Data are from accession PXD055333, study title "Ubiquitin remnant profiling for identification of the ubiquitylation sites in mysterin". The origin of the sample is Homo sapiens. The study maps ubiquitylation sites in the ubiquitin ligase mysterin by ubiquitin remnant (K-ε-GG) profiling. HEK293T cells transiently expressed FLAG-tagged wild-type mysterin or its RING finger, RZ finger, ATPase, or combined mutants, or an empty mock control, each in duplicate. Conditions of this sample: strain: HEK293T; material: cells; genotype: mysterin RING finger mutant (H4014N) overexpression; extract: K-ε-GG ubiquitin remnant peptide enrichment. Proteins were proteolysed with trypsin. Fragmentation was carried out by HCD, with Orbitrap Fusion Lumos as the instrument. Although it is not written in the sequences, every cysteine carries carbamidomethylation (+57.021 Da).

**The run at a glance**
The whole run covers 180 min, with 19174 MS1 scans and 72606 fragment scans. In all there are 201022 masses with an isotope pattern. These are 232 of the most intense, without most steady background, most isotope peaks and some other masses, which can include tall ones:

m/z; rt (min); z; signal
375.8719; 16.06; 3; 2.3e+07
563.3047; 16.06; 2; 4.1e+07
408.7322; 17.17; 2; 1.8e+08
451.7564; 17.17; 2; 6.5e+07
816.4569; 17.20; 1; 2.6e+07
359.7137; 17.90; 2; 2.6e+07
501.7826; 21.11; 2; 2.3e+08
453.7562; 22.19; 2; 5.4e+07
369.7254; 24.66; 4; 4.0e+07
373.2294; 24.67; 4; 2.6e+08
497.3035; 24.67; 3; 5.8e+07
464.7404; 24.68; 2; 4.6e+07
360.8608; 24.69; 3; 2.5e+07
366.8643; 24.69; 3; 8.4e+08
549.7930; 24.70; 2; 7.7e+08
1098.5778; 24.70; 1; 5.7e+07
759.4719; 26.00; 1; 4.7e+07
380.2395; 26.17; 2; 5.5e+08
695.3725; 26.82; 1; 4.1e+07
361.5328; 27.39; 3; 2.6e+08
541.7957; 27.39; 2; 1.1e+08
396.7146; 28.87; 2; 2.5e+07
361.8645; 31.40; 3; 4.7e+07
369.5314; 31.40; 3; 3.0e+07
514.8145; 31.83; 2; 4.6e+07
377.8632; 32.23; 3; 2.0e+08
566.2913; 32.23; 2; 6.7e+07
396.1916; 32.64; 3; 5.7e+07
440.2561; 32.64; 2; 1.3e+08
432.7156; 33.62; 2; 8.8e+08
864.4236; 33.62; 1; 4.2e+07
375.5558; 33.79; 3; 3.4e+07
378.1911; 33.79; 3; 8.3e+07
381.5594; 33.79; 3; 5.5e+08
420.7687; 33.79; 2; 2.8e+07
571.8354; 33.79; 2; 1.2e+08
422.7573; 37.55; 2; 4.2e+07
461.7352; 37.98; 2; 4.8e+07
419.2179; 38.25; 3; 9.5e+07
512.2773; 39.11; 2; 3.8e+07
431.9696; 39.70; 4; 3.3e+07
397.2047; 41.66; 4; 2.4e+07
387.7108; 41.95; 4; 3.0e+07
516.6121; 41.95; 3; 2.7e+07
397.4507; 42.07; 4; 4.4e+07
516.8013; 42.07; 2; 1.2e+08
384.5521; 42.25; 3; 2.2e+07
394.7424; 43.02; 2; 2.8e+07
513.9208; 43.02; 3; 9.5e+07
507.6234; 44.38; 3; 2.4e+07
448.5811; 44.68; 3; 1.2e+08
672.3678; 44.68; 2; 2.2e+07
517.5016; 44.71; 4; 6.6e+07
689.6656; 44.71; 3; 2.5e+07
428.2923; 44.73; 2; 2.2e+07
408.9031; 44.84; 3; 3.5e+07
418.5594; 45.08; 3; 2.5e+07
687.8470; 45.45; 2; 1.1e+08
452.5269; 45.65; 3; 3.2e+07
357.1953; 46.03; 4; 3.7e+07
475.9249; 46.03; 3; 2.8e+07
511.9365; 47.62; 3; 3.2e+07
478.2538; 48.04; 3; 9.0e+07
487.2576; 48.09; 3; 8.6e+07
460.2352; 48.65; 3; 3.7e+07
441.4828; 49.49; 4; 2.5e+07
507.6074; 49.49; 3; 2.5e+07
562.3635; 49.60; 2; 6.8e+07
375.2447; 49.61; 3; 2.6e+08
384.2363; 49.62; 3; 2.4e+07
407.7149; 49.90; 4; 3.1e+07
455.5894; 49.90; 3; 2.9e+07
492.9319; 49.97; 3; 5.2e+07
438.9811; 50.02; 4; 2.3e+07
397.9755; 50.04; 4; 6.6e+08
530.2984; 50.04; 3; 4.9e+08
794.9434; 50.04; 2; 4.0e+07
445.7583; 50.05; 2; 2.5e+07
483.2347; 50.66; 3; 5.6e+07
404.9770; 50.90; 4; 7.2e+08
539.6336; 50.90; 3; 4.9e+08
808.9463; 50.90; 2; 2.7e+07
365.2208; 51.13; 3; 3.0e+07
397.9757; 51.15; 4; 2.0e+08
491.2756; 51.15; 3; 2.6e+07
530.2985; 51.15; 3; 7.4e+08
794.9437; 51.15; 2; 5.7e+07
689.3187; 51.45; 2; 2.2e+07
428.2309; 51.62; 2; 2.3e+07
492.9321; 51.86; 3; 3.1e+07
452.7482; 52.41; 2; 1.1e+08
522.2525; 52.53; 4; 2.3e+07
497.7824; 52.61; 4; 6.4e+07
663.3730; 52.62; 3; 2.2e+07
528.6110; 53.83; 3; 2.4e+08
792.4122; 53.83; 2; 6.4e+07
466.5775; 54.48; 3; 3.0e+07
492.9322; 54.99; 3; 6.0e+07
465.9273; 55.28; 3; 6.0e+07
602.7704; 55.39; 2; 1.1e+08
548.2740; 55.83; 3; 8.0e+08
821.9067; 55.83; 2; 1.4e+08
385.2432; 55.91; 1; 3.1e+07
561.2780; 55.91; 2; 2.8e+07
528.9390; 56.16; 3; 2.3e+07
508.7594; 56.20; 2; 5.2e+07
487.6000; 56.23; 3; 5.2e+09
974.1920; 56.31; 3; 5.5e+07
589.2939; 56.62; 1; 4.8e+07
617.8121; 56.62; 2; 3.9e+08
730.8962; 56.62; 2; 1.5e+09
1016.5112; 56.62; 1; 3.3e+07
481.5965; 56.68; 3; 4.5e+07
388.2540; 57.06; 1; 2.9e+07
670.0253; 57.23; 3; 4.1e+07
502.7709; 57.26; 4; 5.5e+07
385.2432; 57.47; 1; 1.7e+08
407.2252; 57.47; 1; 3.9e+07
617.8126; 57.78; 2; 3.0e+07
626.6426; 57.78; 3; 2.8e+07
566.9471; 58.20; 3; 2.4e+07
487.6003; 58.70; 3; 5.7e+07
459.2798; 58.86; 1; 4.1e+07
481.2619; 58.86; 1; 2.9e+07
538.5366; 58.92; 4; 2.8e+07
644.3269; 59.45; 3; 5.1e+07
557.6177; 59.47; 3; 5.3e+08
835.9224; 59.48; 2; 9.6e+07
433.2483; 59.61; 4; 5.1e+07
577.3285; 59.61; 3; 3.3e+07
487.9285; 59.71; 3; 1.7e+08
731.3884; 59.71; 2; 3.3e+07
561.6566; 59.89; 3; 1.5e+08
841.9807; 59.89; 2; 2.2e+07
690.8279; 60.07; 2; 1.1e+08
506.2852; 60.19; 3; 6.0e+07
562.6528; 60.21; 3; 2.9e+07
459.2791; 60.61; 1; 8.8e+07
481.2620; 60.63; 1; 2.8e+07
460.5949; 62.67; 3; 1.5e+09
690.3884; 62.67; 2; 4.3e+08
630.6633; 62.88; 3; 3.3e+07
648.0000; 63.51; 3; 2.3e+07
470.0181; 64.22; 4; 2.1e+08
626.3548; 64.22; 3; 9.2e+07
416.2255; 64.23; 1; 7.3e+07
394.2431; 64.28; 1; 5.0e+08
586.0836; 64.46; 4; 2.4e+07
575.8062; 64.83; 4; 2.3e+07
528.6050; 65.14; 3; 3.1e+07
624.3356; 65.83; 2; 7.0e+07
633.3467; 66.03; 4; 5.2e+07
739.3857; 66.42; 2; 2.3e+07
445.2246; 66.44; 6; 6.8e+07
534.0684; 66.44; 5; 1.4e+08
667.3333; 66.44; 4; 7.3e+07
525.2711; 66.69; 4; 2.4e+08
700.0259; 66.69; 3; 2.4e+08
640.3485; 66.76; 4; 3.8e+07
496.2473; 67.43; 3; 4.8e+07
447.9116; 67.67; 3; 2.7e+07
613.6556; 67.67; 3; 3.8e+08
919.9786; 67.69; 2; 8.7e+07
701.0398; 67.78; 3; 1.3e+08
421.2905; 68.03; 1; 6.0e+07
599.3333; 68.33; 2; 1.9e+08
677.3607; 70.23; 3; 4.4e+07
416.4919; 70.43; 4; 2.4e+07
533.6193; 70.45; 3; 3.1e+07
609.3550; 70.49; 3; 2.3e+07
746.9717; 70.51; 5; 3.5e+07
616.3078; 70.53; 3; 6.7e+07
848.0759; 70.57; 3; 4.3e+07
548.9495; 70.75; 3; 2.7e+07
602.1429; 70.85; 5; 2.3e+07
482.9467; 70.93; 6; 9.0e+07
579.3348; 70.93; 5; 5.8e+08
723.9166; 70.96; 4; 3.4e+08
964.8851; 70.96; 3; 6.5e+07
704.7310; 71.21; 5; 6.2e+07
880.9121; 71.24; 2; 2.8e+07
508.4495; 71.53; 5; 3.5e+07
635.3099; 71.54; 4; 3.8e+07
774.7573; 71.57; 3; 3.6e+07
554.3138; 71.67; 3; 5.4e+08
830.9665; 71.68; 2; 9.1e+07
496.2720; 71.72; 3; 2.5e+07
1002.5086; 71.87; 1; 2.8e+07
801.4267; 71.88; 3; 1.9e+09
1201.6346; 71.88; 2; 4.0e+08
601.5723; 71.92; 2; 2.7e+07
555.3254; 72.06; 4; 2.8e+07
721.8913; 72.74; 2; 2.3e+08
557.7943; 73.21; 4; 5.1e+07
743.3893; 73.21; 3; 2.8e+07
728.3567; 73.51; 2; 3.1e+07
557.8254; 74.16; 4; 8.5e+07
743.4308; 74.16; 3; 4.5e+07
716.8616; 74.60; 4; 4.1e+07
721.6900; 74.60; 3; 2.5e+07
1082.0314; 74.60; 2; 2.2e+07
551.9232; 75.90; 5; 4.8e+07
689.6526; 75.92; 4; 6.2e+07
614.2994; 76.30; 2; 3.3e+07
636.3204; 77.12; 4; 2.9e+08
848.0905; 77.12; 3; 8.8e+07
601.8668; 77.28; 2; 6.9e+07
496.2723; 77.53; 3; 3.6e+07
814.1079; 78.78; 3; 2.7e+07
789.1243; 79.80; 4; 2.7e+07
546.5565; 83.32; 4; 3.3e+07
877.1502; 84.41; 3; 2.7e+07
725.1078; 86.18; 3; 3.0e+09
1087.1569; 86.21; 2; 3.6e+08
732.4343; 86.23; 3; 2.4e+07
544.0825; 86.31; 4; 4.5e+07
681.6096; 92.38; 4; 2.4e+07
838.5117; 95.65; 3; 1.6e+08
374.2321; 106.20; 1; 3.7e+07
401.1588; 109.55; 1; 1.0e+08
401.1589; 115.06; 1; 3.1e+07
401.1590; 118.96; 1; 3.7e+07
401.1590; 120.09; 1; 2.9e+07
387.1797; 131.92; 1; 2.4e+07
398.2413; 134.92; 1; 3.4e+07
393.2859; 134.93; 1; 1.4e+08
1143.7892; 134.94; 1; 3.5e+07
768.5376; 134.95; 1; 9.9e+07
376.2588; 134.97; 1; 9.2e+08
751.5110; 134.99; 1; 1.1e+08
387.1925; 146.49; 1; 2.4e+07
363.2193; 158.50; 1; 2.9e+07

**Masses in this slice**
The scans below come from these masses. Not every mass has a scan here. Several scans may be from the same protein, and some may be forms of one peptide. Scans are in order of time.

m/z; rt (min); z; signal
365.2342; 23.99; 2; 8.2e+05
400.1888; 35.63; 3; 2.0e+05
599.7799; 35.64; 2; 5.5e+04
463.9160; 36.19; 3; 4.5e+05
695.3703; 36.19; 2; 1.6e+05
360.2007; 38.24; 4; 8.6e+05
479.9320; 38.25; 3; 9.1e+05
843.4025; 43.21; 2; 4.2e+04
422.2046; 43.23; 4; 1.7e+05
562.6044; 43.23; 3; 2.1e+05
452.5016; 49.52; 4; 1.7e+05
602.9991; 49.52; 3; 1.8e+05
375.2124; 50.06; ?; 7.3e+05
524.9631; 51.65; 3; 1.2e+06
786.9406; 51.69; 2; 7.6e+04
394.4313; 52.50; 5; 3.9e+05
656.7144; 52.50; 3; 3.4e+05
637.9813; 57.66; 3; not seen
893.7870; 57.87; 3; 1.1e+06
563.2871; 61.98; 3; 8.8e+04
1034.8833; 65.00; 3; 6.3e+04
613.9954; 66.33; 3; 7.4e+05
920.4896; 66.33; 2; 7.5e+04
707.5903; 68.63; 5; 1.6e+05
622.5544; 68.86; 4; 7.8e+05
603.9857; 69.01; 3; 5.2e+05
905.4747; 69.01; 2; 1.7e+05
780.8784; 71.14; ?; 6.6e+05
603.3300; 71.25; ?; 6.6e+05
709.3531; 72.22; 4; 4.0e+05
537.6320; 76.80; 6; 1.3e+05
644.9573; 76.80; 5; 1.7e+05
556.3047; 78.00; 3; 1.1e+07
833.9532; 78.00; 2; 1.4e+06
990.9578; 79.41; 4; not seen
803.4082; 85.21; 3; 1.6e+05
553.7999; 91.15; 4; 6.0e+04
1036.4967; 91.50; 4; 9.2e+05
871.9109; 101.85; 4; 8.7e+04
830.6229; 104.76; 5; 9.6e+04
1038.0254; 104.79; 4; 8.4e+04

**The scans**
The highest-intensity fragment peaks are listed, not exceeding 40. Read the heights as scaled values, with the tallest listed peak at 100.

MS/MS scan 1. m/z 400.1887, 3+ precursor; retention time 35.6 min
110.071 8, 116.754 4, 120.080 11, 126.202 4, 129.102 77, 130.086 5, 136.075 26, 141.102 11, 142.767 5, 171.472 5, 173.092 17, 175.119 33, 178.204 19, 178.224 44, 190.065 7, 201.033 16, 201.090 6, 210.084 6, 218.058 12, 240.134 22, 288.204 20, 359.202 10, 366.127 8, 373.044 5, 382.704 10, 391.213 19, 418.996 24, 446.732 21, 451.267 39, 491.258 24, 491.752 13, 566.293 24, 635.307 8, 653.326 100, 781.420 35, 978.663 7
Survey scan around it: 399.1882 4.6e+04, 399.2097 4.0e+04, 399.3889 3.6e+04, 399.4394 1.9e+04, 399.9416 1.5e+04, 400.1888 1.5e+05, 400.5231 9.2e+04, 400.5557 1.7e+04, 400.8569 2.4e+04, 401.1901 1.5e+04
Putative peptide: GCAEKSDYIR
Estimated probability: 0.99
Other contenders: none close
Identified fragments: imm Y at 136.075; y1 at 175.119; a2 at 190.065; b2 at 218.058; y2 at 288.204; int. SDY at 366.127; y6-NH3^2+ at 382.704; y6^2+ at 391.213; y7-H2O^2+ at 446.732; y3 at 451.267; y8^2+ at 491.258; y4 at 566.293; y5-H2O at 635.307; y5 at 653.326; y6 at 781.420

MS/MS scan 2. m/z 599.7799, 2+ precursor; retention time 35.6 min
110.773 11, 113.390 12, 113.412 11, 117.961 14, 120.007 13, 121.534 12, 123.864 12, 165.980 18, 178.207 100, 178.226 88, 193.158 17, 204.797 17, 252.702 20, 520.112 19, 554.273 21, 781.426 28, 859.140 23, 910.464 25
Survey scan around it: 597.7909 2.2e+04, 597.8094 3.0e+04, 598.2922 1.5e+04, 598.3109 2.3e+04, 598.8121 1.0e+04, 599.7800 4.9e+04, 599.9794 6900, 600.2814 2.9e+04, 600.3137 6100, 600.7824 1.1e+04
Putative peptide: GCAEKSDYIR
Estimated probability: 0.60
Other contenders: none close
Identified fragments: y6 at 781.426; y7 at 910.464

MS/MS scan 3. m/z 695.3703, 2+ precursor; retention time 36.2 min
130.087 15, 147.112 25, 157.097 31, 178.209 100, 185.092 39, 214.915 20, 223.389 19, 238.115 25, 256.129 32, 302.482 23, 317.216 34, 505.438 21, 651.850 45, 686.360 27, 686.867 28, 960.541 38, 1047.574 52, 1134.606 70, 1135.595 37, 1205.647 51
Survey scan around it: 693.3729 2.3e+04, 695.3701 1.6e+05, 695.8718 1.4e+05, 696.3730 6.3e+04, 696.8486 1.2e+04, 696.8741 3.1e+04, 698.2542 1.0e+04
Putative peptide: SPASSSSK[GG]NLAVK
Estimated probability: 0.99
Other contenders: none close
Identified fragments: y1-NH3 at 130.087; y1 at 147.112; a2 at 157.097; b2 at 185.092; b3-H2O at 238.115; b3 at 256.129; y3 at 317.216; y12^2+ at 651.850; precursor-H2O^2+ at 686.360; precursor-H2O^2+ 13C at 686.867; y8 at 960.541; y9 at 1047.574; y10 at 1134.606; y11 at 1205.647

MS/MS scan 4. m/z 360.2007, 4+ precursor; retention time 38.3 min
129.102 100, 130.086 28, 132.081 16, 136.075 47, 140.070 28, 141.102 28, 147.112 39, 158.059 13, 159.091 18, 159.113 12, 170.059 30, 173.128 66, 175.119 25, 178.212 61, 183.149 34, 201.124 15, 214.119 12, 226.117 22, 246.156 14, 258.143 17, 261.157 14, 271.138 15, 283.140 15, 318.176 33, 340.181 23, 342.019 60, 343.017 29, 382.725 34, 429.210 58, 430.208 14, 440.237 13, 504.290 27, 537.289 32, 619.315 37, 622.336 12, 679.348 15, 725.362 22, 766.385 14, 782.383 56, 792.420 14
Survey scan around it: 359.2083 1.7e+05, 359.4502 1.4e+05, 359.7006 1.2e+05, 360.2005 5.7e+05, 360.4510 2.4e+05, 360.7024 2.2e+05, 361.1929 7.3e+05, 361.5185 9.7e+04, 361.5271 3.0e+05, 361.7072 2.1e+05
Putative peptide: LK[GG]EHGLSIQGNK
Estimated probability: 0.99
Other contenders: none close
Identified fragments: y1-H2O at 129.102; y1-NH3 at 130.086; y1 at 147.112; int. GLS at 258.143; y2 at 261.157; y3 at 318.176; b5^2+ at 340.181; y4-NH3 at 429.210; b7^2+ at 440.237; b4 at 622.336; b5 at 679.348

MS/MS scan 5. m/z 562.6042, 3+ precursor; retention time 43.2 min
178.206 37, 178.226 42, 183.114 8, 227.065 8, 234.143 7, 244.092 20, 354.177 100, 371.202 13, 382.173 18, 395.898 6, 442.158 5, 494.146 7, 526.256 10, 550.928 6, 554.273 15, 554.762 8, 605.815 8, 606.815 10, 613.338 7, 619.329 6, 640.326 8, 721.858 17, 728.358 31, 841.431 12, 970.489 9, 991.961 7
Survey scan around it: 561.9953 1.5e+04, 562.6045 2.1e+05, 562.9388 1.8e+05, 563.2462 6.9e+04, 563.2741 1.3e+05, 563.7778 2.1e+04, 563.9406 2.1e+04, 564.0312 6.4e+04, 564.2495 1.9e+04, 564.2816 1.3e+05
Putative peptide: DQTEK[GG]EIDEIHSK
Estimated probability: 0.99
Other contenders: none close
Identified fragments: b2-NH3 at 227.065; y2 at 234.143; b2 at 244.092; y3-NH3 at 354.177; y3 at 371.202; y9^2+ at 606.815; y5 at 613.338; y11^2+ at 721.858; y6 at 728.358; y7 at 841.431; y8 at 970.489

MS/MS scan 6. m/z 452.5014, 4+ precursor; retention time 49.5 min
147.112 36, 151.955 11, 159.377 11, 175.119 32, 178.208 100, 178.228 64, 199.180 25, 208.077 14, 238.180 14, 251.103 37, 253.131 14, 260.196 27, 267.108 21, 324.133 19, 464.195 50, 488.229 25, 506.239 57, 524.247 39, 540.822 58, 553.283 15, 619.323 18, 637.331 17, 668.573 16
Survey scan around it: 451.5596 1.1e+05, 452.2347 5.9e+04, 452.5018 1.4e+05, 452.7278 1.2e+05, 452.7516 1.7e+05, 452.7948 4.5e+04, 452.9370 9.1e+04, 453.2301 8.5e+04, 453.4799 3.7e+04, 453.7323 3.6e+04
Putative peptide: EHGLSIQGNK[GG]QQLIK
Estimated probability: 0.90
Other contenders: none close
Identified fragments: y1 at 147.112; y2 at 260.196; b2 at 267.108; b3 at 324.133; b5-H2O at 506.239; b5 at 524.247; b6-H2O at 619.323; b6 at 637.331

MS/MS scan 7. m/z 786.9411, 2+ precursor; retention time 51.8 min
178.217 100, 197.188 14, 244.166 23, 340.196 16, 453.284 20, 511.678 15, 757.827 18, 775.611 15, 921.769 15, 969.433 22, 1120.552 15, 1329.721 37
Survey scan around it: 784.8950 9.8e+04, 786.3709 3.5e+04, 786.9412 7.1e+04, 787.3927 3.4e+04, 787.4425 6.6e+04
Putative peptide: K[GG]PLPDHVSIVEPK
Estimated probability: 0.90
Other contenders: none close
Identified fragments: y2 at 244.166; b2 at 340.196; b3 at 453.284; b11 at 1329.721

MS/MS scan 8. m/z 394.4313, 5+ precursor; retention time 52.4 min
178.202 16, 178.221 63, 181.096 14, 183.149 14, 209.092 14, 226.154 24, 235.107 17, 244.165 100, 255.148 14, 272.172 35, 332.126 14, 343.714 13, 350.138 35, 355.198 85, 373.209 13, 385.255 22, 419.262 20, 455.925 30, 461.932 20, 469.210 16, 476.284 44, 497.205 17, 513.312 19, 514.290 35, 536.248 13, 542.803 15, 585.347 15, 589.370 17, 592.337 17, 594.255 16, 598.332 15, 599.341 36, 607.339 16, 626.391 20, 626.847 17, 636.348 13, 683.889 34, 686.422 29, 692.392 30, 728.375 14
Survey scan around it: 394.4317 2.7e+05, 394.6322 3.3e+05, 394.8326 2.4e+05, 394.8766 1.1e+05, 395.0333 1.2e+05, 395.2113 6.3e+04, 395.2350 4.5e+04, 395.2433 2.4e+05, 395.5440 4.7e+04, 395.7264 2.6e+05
Putative peptide: IGPK[GG]KPLPDHVSIVEPK
Estimated probability: 0.55
Other contenders: IGPKK[GG]PLPDHVSIVEPK [0.35]
The fragments leave the site open.
Identified fragments (first sequence): y2-H2O at 226.154; y2 at 244.165; y3-H2O at 355.198; y3 at 373.209; b12^3+ at 461.932; int. PDHVS at 536.248; b10^2+ at 599.341; b12^2+ at 692.392

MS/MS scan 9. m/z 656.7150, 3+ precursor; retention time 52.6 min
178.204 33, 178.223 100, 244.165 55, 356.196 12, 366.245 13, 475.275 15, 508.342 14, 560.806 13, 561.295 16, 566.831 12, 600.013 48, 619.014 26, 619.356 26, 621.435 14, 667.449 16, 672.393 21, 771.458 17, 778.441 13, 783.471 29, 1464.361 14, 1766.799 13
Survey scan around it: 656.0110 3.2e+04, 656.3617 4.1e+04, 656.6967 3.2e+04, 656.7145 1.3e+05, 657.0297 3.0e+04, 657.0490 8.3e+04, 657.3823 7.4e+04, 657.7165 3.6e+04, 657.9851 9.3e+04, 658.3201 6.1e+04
Putative peptide: IGPK[GG]KPLPDHVSIVEPK
Estimated probability: 0.60
Other contenders: IGPKK[GG]PLPDHVSIVEPK [0.30]
The fragments leave the site open.
Identified fragments (first sequence): y2 at 244.165; y10^2+ at 560.806; y15^3+ at 600.013; y6 at 672.393; y7 at 771.458

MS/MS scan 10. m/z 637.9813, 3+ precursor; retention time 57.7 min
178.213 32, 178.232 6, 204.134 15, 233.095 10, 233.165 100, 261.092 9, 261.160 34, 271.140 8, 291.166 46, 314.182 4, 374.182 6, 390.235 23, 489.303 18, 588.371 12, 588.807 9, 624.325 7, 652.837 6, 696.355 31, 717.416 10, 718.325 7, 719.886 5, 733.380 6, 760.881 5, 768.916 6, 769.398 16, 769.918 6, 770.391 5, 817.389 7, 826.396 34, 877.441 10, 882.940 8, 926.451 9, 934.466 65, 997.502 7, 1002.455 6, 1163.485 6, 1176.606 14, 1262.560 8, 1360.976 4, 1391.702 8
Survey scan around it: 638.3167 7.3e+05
Putative peptide: FIMESGAK[GG]GCEVVVSGK
Estimated probability: 0.99
Other contenders: none close
Identified fragments: y2 at 204.134; int. ME-CO at 233.095; a2 at 233.165; int. ME at 261.092; b2 at 261.160; y3 at 291.166; int. AK[GG] at 314.182; y4 at 390.235; y5 at 489.303; y6 at 588.371; y10^2+ at 588.807; y11^2+ at 624.325; y12^2+ at 652.837; y13^2+ at 696.355; y7 at 717.416; b7-H2O at 718.325; y14^2+ at 760.881; y15-H2O^2+ at 817.389; y15^2+ at 826.396; y8 at 877.441; y16^2+ at 882.940; y9 at 934.466; y10 at 1176.606; y13 at 1391.702

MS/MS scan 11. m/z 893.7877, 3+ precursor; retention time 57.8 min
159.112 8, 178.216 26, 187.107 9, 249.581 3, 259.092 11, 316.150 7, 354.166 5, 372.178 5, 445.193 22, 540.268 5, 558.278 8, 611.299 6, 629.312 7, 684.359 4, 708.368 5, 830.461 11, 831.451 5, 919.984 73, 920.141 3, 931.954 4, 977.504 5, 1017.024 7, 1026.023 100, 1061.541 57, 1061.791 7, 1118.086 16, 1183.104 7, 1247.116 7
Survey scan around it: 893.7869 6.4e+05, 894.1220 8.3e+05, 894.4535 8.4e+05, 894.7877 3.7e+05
Putative peptide: SVEEIAPDPSEAK[GG]RPEPPSTSTLK
Estimated probability: 0.90
Other contenders: none close
Identified fragments: a2 at 159.112; b2 at 187.107; int. EE at 259.092; b3 at 316.150; int. EEI-H2O at 354.166; int. EEI at 372.178; b4 at 445.193; b5-H2O at 540.268; b5 at 558.278; b6-H2O at 611.299; b6 at 629.312; y8 at 830.461; y16^2+ at 919.984; y17^2+ at 977.504; y18-H2O^2+ at 1017.024; y18^2+ at 1026.023; y19^2+ at 1061.541; y20^2+ at 1118.086; y22^2+ at 1247.116

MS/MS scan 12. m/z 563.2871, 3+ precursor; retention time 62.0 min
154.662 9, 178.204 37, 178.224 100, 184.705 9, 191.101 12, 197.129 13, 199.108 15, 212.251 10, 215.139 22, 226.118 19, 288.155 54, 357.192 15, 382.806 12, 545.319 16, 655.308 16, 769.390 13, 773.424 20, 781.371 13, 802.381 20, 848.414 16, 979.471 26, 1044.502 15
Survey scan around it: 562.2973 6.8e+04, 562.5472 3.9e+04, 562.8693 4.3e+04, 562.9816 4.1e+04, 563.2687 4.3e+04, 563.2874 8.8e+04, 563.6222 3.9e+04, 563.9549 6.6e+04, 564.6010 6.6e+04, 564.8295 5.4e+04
Putative peptide: GGK[GG]PEPPAMPQPVPTA
Estimated probability: 0.90
Other contenders: none close
Identified fragments: y2 at 191.101; y3 at 288.155; b3 at 357.192; b8 at 848.414; b9 at 979.471

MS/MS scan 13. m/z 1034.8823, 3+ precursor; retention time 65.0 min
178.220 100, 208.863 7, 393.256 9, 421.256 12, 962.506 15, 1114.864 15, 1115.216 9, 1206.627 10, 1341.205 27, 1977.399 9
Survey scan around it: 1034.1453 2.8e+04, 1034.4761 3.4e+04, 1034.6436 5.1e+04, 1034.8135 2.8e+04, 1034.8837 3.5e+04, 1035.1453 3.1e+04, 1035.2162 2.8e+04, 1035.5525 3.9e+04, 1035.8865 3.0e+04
Putative peptide: AVLHPTAPLYDPEAK[GG]QLRPACAQALTR as its M+1 isotope
Estimated probability: 0.60
Other contenders: none close
Identified fragments: b4 at 421.256; y16^2+ at 962.506; y20^2+ at 1206.627; y23^2+ at 1341.205

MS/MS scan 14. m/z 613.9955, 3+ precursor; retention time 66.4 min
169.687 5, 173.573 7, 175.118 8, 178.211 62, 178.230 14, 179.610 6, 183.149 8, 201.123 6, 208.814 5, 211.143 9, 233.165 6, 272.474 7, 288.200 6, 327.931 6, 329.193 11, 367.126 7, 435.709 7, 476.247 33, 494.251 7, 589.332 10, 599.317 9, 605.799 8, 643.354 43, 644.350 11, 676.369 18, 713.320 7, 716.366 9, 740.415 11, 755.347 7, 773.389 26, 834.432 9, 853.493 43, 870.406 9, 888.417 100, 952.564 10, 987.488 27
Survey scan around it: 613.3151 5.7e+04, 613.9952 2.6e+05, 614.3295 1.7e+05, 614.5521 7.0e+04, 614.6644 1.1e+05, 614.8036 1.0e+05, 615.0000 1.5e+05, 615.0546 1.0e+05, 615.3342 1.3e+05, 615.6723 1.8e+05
Putative peptide: TK[GG]WIPLVN[Deamidated]GGTTQGPR
Estimated probability: 0.90
Other contenders: none close
Identified fragments: y1 at 175.118; int. IP-CO at 183.149; int. IP at 211.143; y3 at 329.193; y9-H2O^2+ at 435.709; y10^2+ at 494.251; y12^2+ at 599.317; b4 at 643.354; y7 at 716.366; b5 at 740.415; y8 at 773.389; b6 at 853.493; y9-H2O at 870.406; y9 at 888.417; b7 at 952.564; y10 at 987.488

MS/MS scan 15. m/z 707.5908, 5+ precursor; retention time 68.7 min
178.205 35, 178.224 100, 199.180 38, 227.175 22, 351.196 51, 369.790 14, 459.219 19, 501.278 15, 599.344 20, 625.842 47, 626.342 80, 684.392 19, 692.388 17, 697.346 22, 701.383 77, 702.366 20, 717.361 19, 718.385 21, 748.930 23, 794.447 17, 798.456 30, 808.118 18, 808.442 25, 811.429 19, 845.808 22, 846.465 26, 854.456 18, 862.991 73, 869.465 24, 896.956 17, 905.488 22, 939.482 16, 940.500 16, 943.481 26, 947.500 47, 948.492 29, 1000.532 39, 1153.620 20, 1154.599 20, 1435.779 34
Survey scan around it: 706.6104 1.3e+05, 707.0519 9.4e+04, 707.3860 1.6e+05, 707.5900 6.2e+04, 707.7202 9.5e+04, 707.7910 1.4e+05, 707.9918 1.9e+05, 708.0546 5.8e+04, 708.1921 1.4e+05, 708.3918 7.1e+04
Putative peptide: IGPK[GG]KPLPDHVSIVEPK[GG]DEILPTTPISEQK
Estimated probability: 0.20
Other contenders: IGPKK[GG]PLPDHVSIVEPK[GG]DEILPTTPISEQK [0.10]
The fragments leave the site open.
Identified fragments (first sequence): y6^2+ at 351.196; b10^2+ at 599.344; b12^2+ at 692.388; y6 at 701.383; b13^2+ at 748.930; b14^2+ at 798.456; b15^2+ at 862.991; y15-NH3^2+ at 896.956; y15^2+ at 905.488; y9 at 1000.532; b19^2+ at 1154.599

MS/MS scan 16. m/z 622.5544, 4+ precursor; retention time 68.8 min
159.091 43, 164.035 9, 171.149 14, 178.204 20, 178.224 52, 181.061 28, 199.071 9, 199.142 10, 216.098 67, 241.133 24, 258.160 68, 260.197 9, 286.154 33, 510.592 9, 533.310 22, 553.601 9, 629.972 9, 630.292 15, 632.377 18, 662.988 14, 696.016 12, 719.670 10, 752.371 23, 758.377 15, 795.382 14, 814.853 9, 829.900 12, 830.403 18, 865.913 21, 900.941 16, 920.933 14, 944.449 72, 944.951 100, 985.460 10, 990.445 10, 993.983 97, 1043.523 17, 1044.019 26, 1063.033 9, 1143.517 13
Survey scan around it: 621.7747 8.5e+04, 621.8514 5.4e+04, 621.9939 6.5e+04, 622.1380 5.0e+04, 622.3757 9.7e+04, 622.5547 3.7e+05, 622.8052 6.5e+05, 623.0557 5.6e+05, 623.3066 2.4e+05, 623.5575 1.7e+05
Putative peptide: unknown

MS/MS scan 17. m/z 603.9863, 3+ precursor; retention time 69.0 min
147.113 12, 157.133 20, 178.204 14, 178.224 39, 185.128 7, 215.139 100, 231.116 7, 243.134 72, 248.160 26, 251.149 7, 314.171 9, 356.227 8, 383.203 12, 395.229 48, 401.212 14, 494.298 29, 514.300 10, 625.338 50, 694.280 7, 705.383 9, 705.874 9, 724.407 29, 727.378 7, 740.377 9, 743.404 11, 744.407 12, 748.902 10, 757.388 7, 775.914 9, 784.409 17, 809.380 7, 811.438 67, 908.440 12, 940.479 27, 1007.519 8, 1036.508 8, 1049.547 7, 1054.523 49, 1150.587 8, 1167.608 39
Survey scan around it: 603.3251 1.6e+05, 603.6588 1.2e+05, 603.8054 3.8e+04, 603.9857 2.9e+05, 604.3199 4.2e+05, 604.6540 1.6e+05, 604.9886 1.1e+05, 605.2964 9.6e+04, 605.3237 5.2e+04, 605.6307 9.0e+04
Putative peptide: LEASK[GG]LNESVMVFTK
Estimated probability: 0.99
Other contenders: none close
Identified fragments: y1 at 147.113; a2 at 215.139; int. VM at 231.116; b2 at 243.134; y2 at 248.160; b3 at 314.171; int. K[GG]L at 356.227; int. ASK[GG]-H2O at 383.203; y3 at 395.229; int. ASK[GG] at 401.212; y4 at 494.298; int. ASK[GG]L at 514.300; y5 at 625.338; y11^2+ at 705.383; y6 at 724.407; y12-NH3^2+ at 740.377; y13^2+ at 784.409; y7 at 811.438; y8 at 940.479; y9-H2O at 1036.508; y9 at 1054.523; y10-NH3 at 1150.587; y10 at 1167.608

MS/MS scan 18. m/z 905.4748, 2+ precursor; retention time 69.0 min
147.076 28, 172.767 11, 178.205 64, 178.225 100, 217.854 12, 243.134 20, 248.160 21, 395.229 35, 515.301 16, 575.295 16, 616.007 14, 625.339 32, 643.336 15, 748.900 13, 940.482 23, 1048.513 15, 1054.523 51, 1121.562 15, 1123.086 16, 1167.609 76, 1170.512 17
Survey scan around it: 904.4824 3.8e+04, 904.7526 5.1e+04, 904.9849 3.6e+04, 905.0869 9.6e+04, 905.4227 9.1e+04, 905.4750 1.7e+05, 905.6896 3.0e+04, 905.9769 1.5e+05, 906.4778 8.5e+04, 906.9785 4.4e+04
Same neutral mass as scan 17, at another charge and at about the same time. Shared peaks include scan 17's b2, y2, y3, y5, y8, y9 and y10.
Putative peptide: LEASK[GG]LNESVMVFTK
Estimated probability: 0.99
Other contenders: none close
Identified fragments: b2 at 243.134; y2 at 248.160; y3 at 395.229; y5 at 625.339; b5 at 643.336; y12^2+ at 748.900; y8 at 940.482; y9 at 1054.523; y10 at 1167.609

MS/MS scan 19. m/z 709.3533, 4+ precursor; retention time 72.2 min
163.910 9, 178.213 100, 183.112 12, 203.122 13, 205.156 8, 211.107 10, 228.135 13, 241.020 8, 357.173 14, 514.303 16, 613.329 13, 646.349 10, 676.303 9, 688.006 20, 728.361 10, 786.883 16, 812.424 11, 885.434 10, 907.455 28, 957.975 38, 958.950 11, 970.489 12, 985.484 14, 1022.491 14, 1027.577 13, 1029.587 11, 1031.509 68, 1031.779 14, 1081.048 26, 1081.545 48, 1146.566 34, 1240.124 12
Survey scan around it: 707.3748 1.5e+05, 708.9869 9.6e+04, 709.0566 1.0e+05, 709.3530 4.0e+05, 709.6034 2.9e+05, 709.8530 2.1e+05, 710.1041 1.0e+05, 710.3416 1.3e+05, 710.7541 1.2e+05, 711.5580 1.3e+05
Compared with scan 5, this peptide measures about 1148.59 Da heavier. Shared peaks include that scan's y5, y6 and y8.
Putative peptide: LNESVMVFTK[GG]DQTEKEIDEIHSK
Estimated probability: 0.75
Other contenders: LNESVMVFTKDQTEK[GG]EIDEIHSK [0.15]
The fragments leave the site open.
Identified fragments (first sequence): b2-NH3 at 211.107; b2 at 228.135; b3 at 357.173; y5 at 613.329; y16^3+ at 688.006; y6 at 728.361; y14^2+ at 907.455; y15^2+ at 957.975; y8 at 970.489; y16-H2O^2+ at 1022.491; y16^2+ at 1031.509; y17^2+ at 1081.048; y9-NH3 at 1081.545; y18^2+ at 1146.566

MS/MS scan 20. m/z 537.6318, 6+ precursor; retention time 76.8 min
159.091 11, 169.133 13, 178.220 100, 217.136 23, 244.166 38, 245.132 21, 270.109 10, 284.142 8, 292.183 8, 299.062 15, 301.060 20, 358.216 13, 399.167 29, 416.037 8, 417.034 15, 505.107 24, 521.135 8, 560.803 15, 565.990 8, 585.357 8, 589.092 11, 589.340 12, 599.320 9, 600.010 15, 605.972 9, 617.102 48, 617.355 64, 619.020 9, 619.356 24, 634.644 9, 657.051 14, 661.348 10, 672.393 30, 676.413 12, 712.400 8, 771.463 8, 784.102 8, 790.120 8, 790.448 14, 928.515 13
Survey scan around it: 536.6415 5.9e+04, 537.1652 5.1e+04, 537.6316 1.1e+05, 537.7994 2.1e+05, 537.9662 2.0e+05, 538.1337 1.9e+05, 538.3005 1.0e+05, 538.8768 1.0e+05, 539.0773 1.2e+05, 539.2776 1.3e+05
Putative peptide: IMLPWDPTGK[GG]IGPKK[GG]PLPDHVSIVEPK
Estimated probability: 0.20
Other contenders: IMLPWDPTGK[GG]IGPK[GG]KPLPDHVSIVEPK [0.10]; IMLPWDPTGKIGPK[GG]K[GG]PLPDHVSIVEPK [0.10]
The fragments leave the site open.
Identified fragments (first sequence): imm W at 159.091; a2 at 217.136; y2 at 244.166; b2 at 245.132; b3 at 358.216; int. PWD at 399.167; y10^2+ at 560.803; y5 at 585.357; y15^3+ at 600.010; y16^3+ at 619.020; y6 at 672.393; y7 at 771.463; y20^3+ at 790.120; y20^3+ 13C at 790.448

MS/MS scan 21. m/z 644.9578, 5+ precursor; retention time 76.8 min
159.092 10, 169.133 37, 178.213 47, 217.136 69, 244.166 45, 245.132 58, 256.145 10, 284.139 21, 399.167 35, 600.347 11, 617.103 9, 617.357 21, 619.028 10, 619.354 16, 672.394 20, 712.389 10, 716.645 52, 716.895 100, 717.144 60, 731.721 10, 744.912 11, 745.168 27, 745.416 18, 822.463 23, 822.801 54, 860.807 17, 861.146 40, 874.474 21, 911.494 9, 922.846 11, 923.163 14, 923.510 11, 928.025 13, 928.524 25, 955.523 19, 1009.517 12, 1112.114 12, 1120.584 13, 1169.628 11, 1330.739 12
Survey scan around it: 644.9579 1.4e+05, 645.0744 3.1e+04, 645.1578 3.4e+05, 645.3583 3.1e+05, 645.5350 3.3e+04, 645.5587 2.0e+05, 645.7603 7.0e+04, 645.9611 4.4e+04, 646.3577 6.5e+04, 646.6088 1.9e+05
Putative peptide: IMLPWDPTGK[GG]IGPKK[GG]PLPDHVSIVEPK
Estimated probability: 0.20
Other contenders: IMLPWDPTGK[GG]IGPK[GG]KPLPDHVSIVEPK [0.15]
The fragments leave the site open.
Identified fragments (first sequence): imm W at 159.092; a2 at 217.136; y2 at 244.166; b2 at 245.132; int. PWD at 399.167; y11^2+ at 617.357; y16^3+ at 619.028; y6 at 672.394; y21^3+ at 822.463; y21^3+ 13C at 822.801; y22^3+ at 860.807; y22^3+ 13C at 861.146; y23^3+ at 922.846; y16^2+ at 928.025; y16^2+ 13C at 928.524; y10 at 1120.584; y12 at 1330.739

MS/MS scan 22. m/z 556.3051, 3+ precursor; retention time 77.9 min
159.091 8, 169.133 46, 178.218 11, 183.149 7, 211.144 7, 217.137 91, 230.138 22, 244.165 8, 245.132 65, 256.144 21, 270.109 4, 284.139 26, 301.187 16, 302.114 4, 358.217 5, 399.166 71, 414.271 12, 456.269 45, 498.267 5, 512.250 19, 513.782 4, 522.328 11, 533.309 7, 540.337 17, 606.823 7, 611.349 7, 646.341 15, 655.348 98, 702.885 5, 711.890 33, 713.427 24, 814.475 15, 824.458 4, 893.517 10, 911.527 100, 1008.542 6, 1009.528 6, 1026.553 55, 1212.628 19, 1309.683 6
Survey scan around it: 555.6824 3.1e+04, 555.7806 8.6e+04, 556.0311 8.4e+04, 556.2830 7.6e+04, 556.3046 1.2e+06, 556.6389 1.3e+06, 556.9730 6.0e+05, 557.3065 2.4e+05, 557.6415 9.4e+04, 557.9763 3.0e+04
Putative peptide: IMLPWDPTGK[GG]IGPK
Estimated probability: 0.99
Other contenders: none close
Identified fragments: imm W at 159.091; int. LP-CO at 183.149; int. LP at 211.144; a2 at 217.137; y2 at 244.165; b2 at 245.132; int. PW-CO at 256.144; int. PW at 284.139; y3 at 301.187; int. WD at 302.114; b3 at 358.217; int. PWD at 399.166; y4 at 414.271; y8^2+ at 456.269; int. PTGK[GG] at 498.267; int. LPWD at 512.250; y9^2+ at 513.782; y10^2+ at 606.823; int. PTGK[GG]I at 611.349; y11-H2O^2+ at 646.341; y11^2+ at 655.348; y12-H2O^2+ at 702.885; y12^2+ at 711.890; y6 at 713.427; y7 at 814.475; y8-H2O at 893.517; y8 at 911.527; y9-H2O at 1008.542; y9-NH3 at 1009.528; y9 at 1026.553; y10 at 1212.628; y11 at 1309.683

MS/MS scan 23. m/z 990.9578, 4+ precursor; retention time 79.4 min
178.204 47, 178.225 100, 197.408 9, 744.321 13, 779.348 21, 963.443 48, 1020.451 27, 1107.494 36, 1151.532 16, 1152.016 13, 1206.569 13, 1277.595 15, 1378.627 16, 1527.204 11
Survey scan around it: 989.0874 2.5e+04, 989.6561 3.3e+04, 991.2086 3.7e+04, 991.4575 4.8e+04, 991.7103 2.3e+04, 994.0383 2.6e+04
Putative peptide: HHYMDGQTPCLFVSSK[GG]ADLPEGVAVSGPSPAEFCR
Estimated probability: 0.60
Other contenders: none close
Identified fragments: b12^2+ at 744.321; y6 at 779.348; y8 at 963.443; y9 at 1020.451; y10 at 1107.494; b19^2+ at 1151.532; y11 at 1206.569; y12 at 1277.595

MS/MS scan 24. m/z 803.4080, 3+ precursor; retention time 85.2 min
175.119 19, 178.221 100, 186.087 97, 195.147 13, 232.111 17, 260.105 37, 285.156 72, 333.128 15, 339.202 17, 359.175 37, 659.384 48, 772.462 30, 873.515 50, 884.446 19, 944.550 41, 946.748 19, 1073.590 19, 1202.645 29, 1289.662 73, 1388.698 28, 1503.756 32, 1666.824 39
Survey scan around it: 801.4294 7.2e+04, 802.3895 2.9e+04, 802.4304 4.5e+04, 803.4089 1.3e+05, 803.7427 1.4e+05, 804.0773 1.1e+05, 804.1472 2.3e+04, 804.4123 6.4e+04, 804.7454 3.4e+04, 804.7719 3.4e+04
Putative peptide: ANVVCVVYDVSEEATIEK[GG]IR
Estimated probability: 0.99
Other contenders: none close
Identified fragments: y1 at 175.119; b2 at 186.087; int. VC-CO at 232.111; int. VC at 260.105; b3 at 285.156; int. VVC at 359.175; y4 at 659.384; y5 at 772.462; y6 at 873.515; y7 at 944.550; y8 at 1073.590; y9 at 1202.645; y10 at 1289.662; y12 at 1503.756; y13 at 1666.824

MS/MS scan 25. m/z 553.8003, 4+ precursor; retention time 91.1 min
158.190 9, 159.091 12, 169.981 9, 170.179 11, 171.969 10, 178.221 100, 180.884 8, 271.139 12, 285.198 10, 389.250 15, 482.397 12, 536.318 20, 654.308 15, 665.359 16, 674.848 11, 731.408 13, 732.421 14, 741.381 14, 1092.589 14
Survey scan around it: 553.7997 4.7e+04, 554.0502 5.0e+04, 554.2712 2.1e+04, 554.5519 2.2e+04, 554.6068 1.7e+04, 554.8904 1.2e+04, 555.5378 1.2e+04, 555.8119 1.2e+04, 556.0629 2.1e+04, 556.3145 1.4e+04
Putative peptide: KFVADGIFK[GG]AELNEFLTR
Estimated probability: 0.85
Other contenders: none close
Identified fragments: y3 at 389.250; y4 at 536.318; y5 at 665.359; b7 at 731.408; y11^2+ at 741.381

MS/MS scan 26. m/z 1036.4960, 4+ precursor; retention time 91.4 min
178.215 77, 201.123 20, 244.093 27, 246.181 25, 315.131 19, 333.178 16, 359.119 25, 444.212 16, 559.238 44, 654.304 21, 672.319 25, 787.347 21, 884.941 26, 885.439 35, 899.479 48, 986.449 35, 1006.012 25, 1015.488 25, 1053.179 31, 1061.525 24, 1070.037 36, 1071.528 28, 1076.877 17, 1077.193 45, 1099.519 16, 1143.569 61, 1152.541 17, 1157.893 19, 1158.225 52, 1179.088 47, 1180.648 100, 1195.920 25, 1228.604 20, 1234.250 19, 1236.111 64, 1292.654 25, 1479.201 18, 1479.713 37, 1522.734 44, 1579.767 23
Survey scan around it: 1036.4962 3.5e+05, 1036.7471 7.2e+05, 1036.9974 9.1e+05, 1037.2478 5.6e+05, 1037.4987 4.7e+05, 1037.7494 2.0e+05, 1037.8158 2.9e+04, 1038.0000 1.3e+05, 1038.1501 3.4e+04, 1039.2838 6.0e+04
Putative peptide: LSDQDLDQALSDEELNAFQK[GG]SCFGHPLAPQALEDVK
Estimated probability: 0.99
Other contenders: none close
Identified fragments: b2 at 201.123; int. DQ at 244.093; y2 at 246.181; int. DQA at 315.131; int. DQD at 359.119; b4 at 444.212; b5 at 559.238; b6-H2O at 654.304; b6 at 672.319; b7 at 787.347; y16^2+ at 884.941; y16^2+ 13C at 885.439; y8 at 899.479; b9 at 986.449; y17^2+ at 1006.012; y26^3+ at 1015.488; y27^3+ at 1053.179; y18-NH3^2+ at 1061.525; y18^2+ at 1070.037; a10 at 1071.528; y28^3+ at 1076.877; b10 at 1099.519; y19^2+ at 1143.569; y30^3+ at 1157.893; y30^3+ 13C at 1158.225; y20^2+ at 1179.088; y11 at 1180.648; y21^2+ at 1236.111; y22^2+ at 1292.654; y25^2+ at 1479.201; y25^2+ 13C at 1479.713; y26^2+ at 1522.734

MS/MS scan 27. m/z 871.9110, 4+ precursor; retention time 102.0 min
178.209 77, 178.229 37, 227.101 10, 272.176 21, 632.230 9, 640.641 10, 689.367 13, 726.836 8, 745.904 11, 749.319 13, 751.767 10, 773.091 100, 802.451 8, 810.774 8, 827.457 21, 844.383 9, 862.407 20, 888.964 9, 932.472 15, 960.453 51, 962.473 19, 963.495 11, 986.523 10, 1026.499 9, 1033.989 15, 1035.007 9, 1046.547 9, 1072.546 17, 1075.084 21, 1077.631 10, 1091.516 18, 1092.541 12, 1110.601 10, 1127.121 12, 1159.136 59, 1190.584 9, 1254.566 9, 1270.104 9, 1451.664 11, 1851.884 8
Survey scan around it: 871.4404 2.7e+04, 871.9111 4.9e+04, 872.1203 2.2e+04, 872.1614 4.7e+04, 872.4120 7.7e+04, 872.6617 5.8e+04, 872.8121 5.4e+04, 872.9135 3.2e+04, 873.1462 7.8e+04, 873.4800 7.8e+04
Putative peptide: SGSSMEAVLPIMSQFPEIETCVECSAK[GG]NLR
Estimated probability: 0.90
Other contenders: none close
Identified fragments: b7-H2O at 632.230; y15^3+ at 640.641; b8 at 749.319; y6 at 802.451; b9-H2O at 844.383; b9 at 862.407; y15^2+ at 960.453; y7 at 962.473; y16^2+ at 1033.989; b11 at 1072.546; y8 at 1091.516; y9 at 1190.584; y20-H2O^2+ at 1254.566; y11 at 1451.664

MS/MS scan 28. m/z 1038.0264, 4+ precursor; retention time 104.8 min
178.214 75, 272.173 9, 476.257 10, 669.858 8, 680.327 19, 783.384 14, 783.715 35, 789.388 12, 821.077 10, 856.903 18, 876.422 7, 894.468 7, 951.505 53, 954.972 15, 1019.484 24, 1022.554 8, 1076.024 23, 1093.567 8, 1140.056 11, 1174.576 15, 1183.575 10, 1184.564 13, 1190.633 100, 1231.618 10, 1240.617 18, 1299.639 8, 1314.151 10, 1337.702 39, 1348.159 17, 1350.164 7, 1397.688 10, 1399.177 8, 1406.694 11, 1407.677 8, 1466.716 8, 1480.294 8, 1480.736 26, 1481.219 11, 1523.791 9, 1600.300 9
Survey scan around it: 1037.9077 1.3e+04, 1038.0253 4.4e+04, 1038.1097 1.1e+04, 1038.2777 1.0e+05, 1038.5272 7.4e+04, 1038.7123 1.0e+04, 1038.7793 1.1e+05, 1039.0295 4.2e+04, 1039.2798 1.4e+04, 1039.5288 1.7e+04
Putative peptide: VFEK[GG]HDQDRDGALSPVELQSLFSVFPAAPWGPELPR
Estimated probability: 0.90
Other contenders: none close
Identified fragments: y2 at 272.173; y8^2+ at 476.257; b20^3+ at 789.388; b14^2+ at 856.903; y8 at 951.505; b16^2+ at 954.972; b17^2+ at 1019.484; y9 at 1022.554; b18^2+ at 1076.024; y10 at 1093.567; b19^2+ at 1140.056; b20-H2O^2+ at 1174.576; b20^2+ at 1183.575; y11 at 1190.633; b21-NH3^2+ at 1231.618; y12 at 1337.702; b23-H2O^2+ at 1348.159; b24-H2O^2+ at 1397.688; b24^2+ at 1406.694; y14 at 1523.791

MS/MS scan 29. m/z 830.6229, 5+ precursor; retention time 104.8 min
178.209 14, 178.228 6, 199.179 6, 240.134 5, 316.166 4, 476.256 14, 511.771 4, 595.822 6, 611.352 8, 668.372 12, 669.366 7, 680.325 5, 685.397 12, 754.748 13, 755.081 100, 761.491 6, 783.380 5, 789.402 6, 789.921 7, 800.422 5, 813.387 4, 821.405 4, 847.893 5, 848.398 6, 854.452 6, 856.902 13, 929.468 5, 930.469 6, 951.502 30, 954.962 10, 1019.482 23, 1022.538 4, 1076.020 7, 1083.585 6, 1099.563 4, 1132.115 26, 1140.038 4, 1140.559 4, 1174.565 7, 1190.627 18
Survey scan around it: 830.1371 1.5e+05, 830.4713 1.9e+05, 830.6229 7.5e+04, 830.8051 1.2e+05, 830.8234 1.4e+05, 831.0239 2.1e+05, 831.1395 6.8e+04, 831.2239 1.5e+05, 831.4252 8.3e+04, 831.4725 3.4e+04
The same neutral mass as scan 28, in a different charge state and at about the same time. Shared peaks include scan 28's b14^2+, b16^2+, b17^2+, b18^2+, y8, y8^2+, y9 and y11.
Putative peptide: VFEK[GG]HDQDRDGALSPVELQSLFSVFPAAPWGPELPR
Estimated probability: 0.90
Other contenders: none close
Identified fragments: int. PAA at 240.134; int. FPA at 316.166; y8^2+ at 476.256; y9^2+ at 511.771; y11^2+ at 595.822; y5 at 611.352; y6 at 668.372; b13^2+ at 813.387; b14-H2O^2+ at 847.893; b14-NH3^2+ at 848.398; y7 at 854.452; b14^2+ at 856.902; y8 at 951.502; b16^2+ at 954.962; b17^2+ at 1019.482; y9 at 1022.538; b18^2+ at 1076.020; b20-H2O^2+ at 1174.565; y11 at 1190.627

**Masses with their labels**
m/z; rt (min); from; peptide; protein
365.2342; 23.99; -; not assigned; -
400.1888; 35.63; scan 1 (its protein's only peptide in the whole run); GCAEKSDYIR; MANF (rests on one peptide)
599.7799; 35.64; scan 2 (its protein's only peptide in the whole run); GCAEKSDYIR (uncertain); MANF, if the peptide is right (rests on one peptide)
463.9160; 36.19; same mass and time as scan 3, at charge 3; SPASSSSK[GG]NLAVK; RAD18
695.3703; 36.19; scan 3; SPASSSSK[GG]NLAVK; RAD18
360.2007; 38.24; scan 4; LK[GG]EHGLSIQGNK; RAD18
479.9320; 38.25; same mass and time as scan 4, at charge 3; LK[GG]EHGLSIQGNK; RAD18
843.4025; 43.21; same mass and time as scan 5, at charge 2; DQTEK[GG]EIDEIHSK; RAD18
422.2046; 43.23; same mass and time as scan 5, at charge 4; DQTEK[GG]EIDEIHSK; RAD18
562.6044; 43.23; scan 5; DQTEK[GG]EIDEIHSK; RAD18
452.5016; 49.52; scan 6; EHGLSIQGNK[GG]QQLIK; RAD18
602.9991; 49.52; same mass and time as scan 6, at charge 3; EHGLSIQGNK[GG]QQLIK; RAD18
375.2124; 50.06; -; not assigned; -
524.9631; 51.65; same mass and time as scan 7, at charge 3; K[GG]PLPDHVSIVEPK; RPS3
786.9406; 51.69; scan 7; K[GG]PLPDHVSIVEPK; RPS3
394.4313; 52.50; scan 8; IGPK[GG]KPLPDHVSIVEPK (site uncertain); RPS3
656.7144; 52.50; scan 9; IGPK[GG]KPLPDHVSIVEPK (site uncertain); RPS3
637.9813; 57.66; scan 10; FIMESGAK[GG]GCEVVVSGK; RPS3
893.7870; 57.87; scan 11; SVEEIAPDPSEAK[GG]RPEPPSTSTLK; RAD18
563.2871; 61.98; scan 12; GGK[GG]PEPPAMPQPVPTA; RPS3
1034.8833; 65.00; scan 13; AVLHPTAPLYDPEAK[GG]QLRPACAQALTR as its M+1 isotope (uncertain); RHOT2, if the peptide is right
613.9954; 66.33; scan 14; TK[GG]WIPLVN[Deamidated]GGTTQGPR; RHOT2
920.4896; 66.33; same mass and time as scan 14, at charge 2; TK[GG]WIPLVN[Deamidated]GGTTQGPR; RHOT2
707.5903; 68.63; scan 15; IGPK[GG]KPLPDHVSIVEPK[GG]DEILPTTPISEQK (only a guess); RPS3, if the peptide is right
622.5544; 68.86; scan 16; not assigned; -
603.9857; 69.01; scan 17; LEASK[GG]LNESVMVFTK; RAD18
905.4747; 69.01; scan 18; LEASK[GG]LNESVMVFTK; RAD18
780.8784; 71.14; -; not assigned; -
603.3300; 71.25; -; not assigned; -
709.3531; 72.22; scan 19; LNESVMVFTK[GG]DQTEKEIDEIHSK (site uncertain); RAD18
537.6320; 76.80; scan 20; IMLPWDPTGK[GG]IGPKK[GG]PLPDHVSIVEPK (only a guess); RPS3, if the peptide is right
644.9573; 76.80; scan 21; IMLPWDPTGK[GG]IGPKK[GG]PLPDHVSIVEPK (only a guess); RPS3, if the peptide is right
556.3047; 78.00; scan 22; IMLPWDPTGK[GG]IGPK; RPS3
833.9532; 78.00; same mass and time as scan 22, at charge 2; IMLPWDPTGK[GG]IGPK; RPS3
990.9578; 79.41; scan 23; HHYMDGQTPCLFVSSK[GG]ADLPEGVAVSGPSPAEFCR (uncertain); RHOT2, if the peptide is right
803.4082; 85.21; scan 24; ANVVCVVYDVSEEATIEK[GG]IR; RHOT2
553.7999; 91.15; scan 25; KFVADGIFK[GG]AELNEFLTR; RPS3
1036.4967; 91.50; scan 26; LSDQDLDQALSDEELNAFQK[GG]SCFGHPLAPQALEDVK; RHOT2
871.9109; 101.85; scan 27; SGSSMEAVLPIMSQFPEIETCVECSAK[GG]NLR; RHOT2
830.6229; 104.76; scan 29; VFEK[GG]HDQDRDGALSPVELQSLFSVFPAAPWGPELPR; RHOT2
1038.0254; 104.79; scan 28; VFEK[GG]HDQDRDGALSPVELQSLFSVFPAAPWGPELPR; RHOT2

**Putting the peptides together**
- Scans 3, 4, 5, 6, 11, 17, 18 and 19: 7 peptides of E3 ubiquitin-protein ligase RAD18 (RAD18, Q9NS91). These scans cover residues 103-115, 174-197, 260-276 and 314-341 of its 495 residues.
- Scans 7, 8, 9, 10, 12, 22 and 25: 6 peptides of Small ribosomal subunit protein uS3 (RPS3, P23396). These scans cover residues 10-27, 125-141, 188-214 and 228-243 of its 243 residues. Scans 15, 20 and 21 may belong here too.
- Scans 14, 24, 26, 27, 28 and 29: 5 peptides of Mitochondrial Rho GTPase 2 (RHOT2, Q8IXI1). These scans cover residues 75-110, 124-153, 195-230 and 312-347 of its 618 residues. Scans 13 and 23 may belong here too.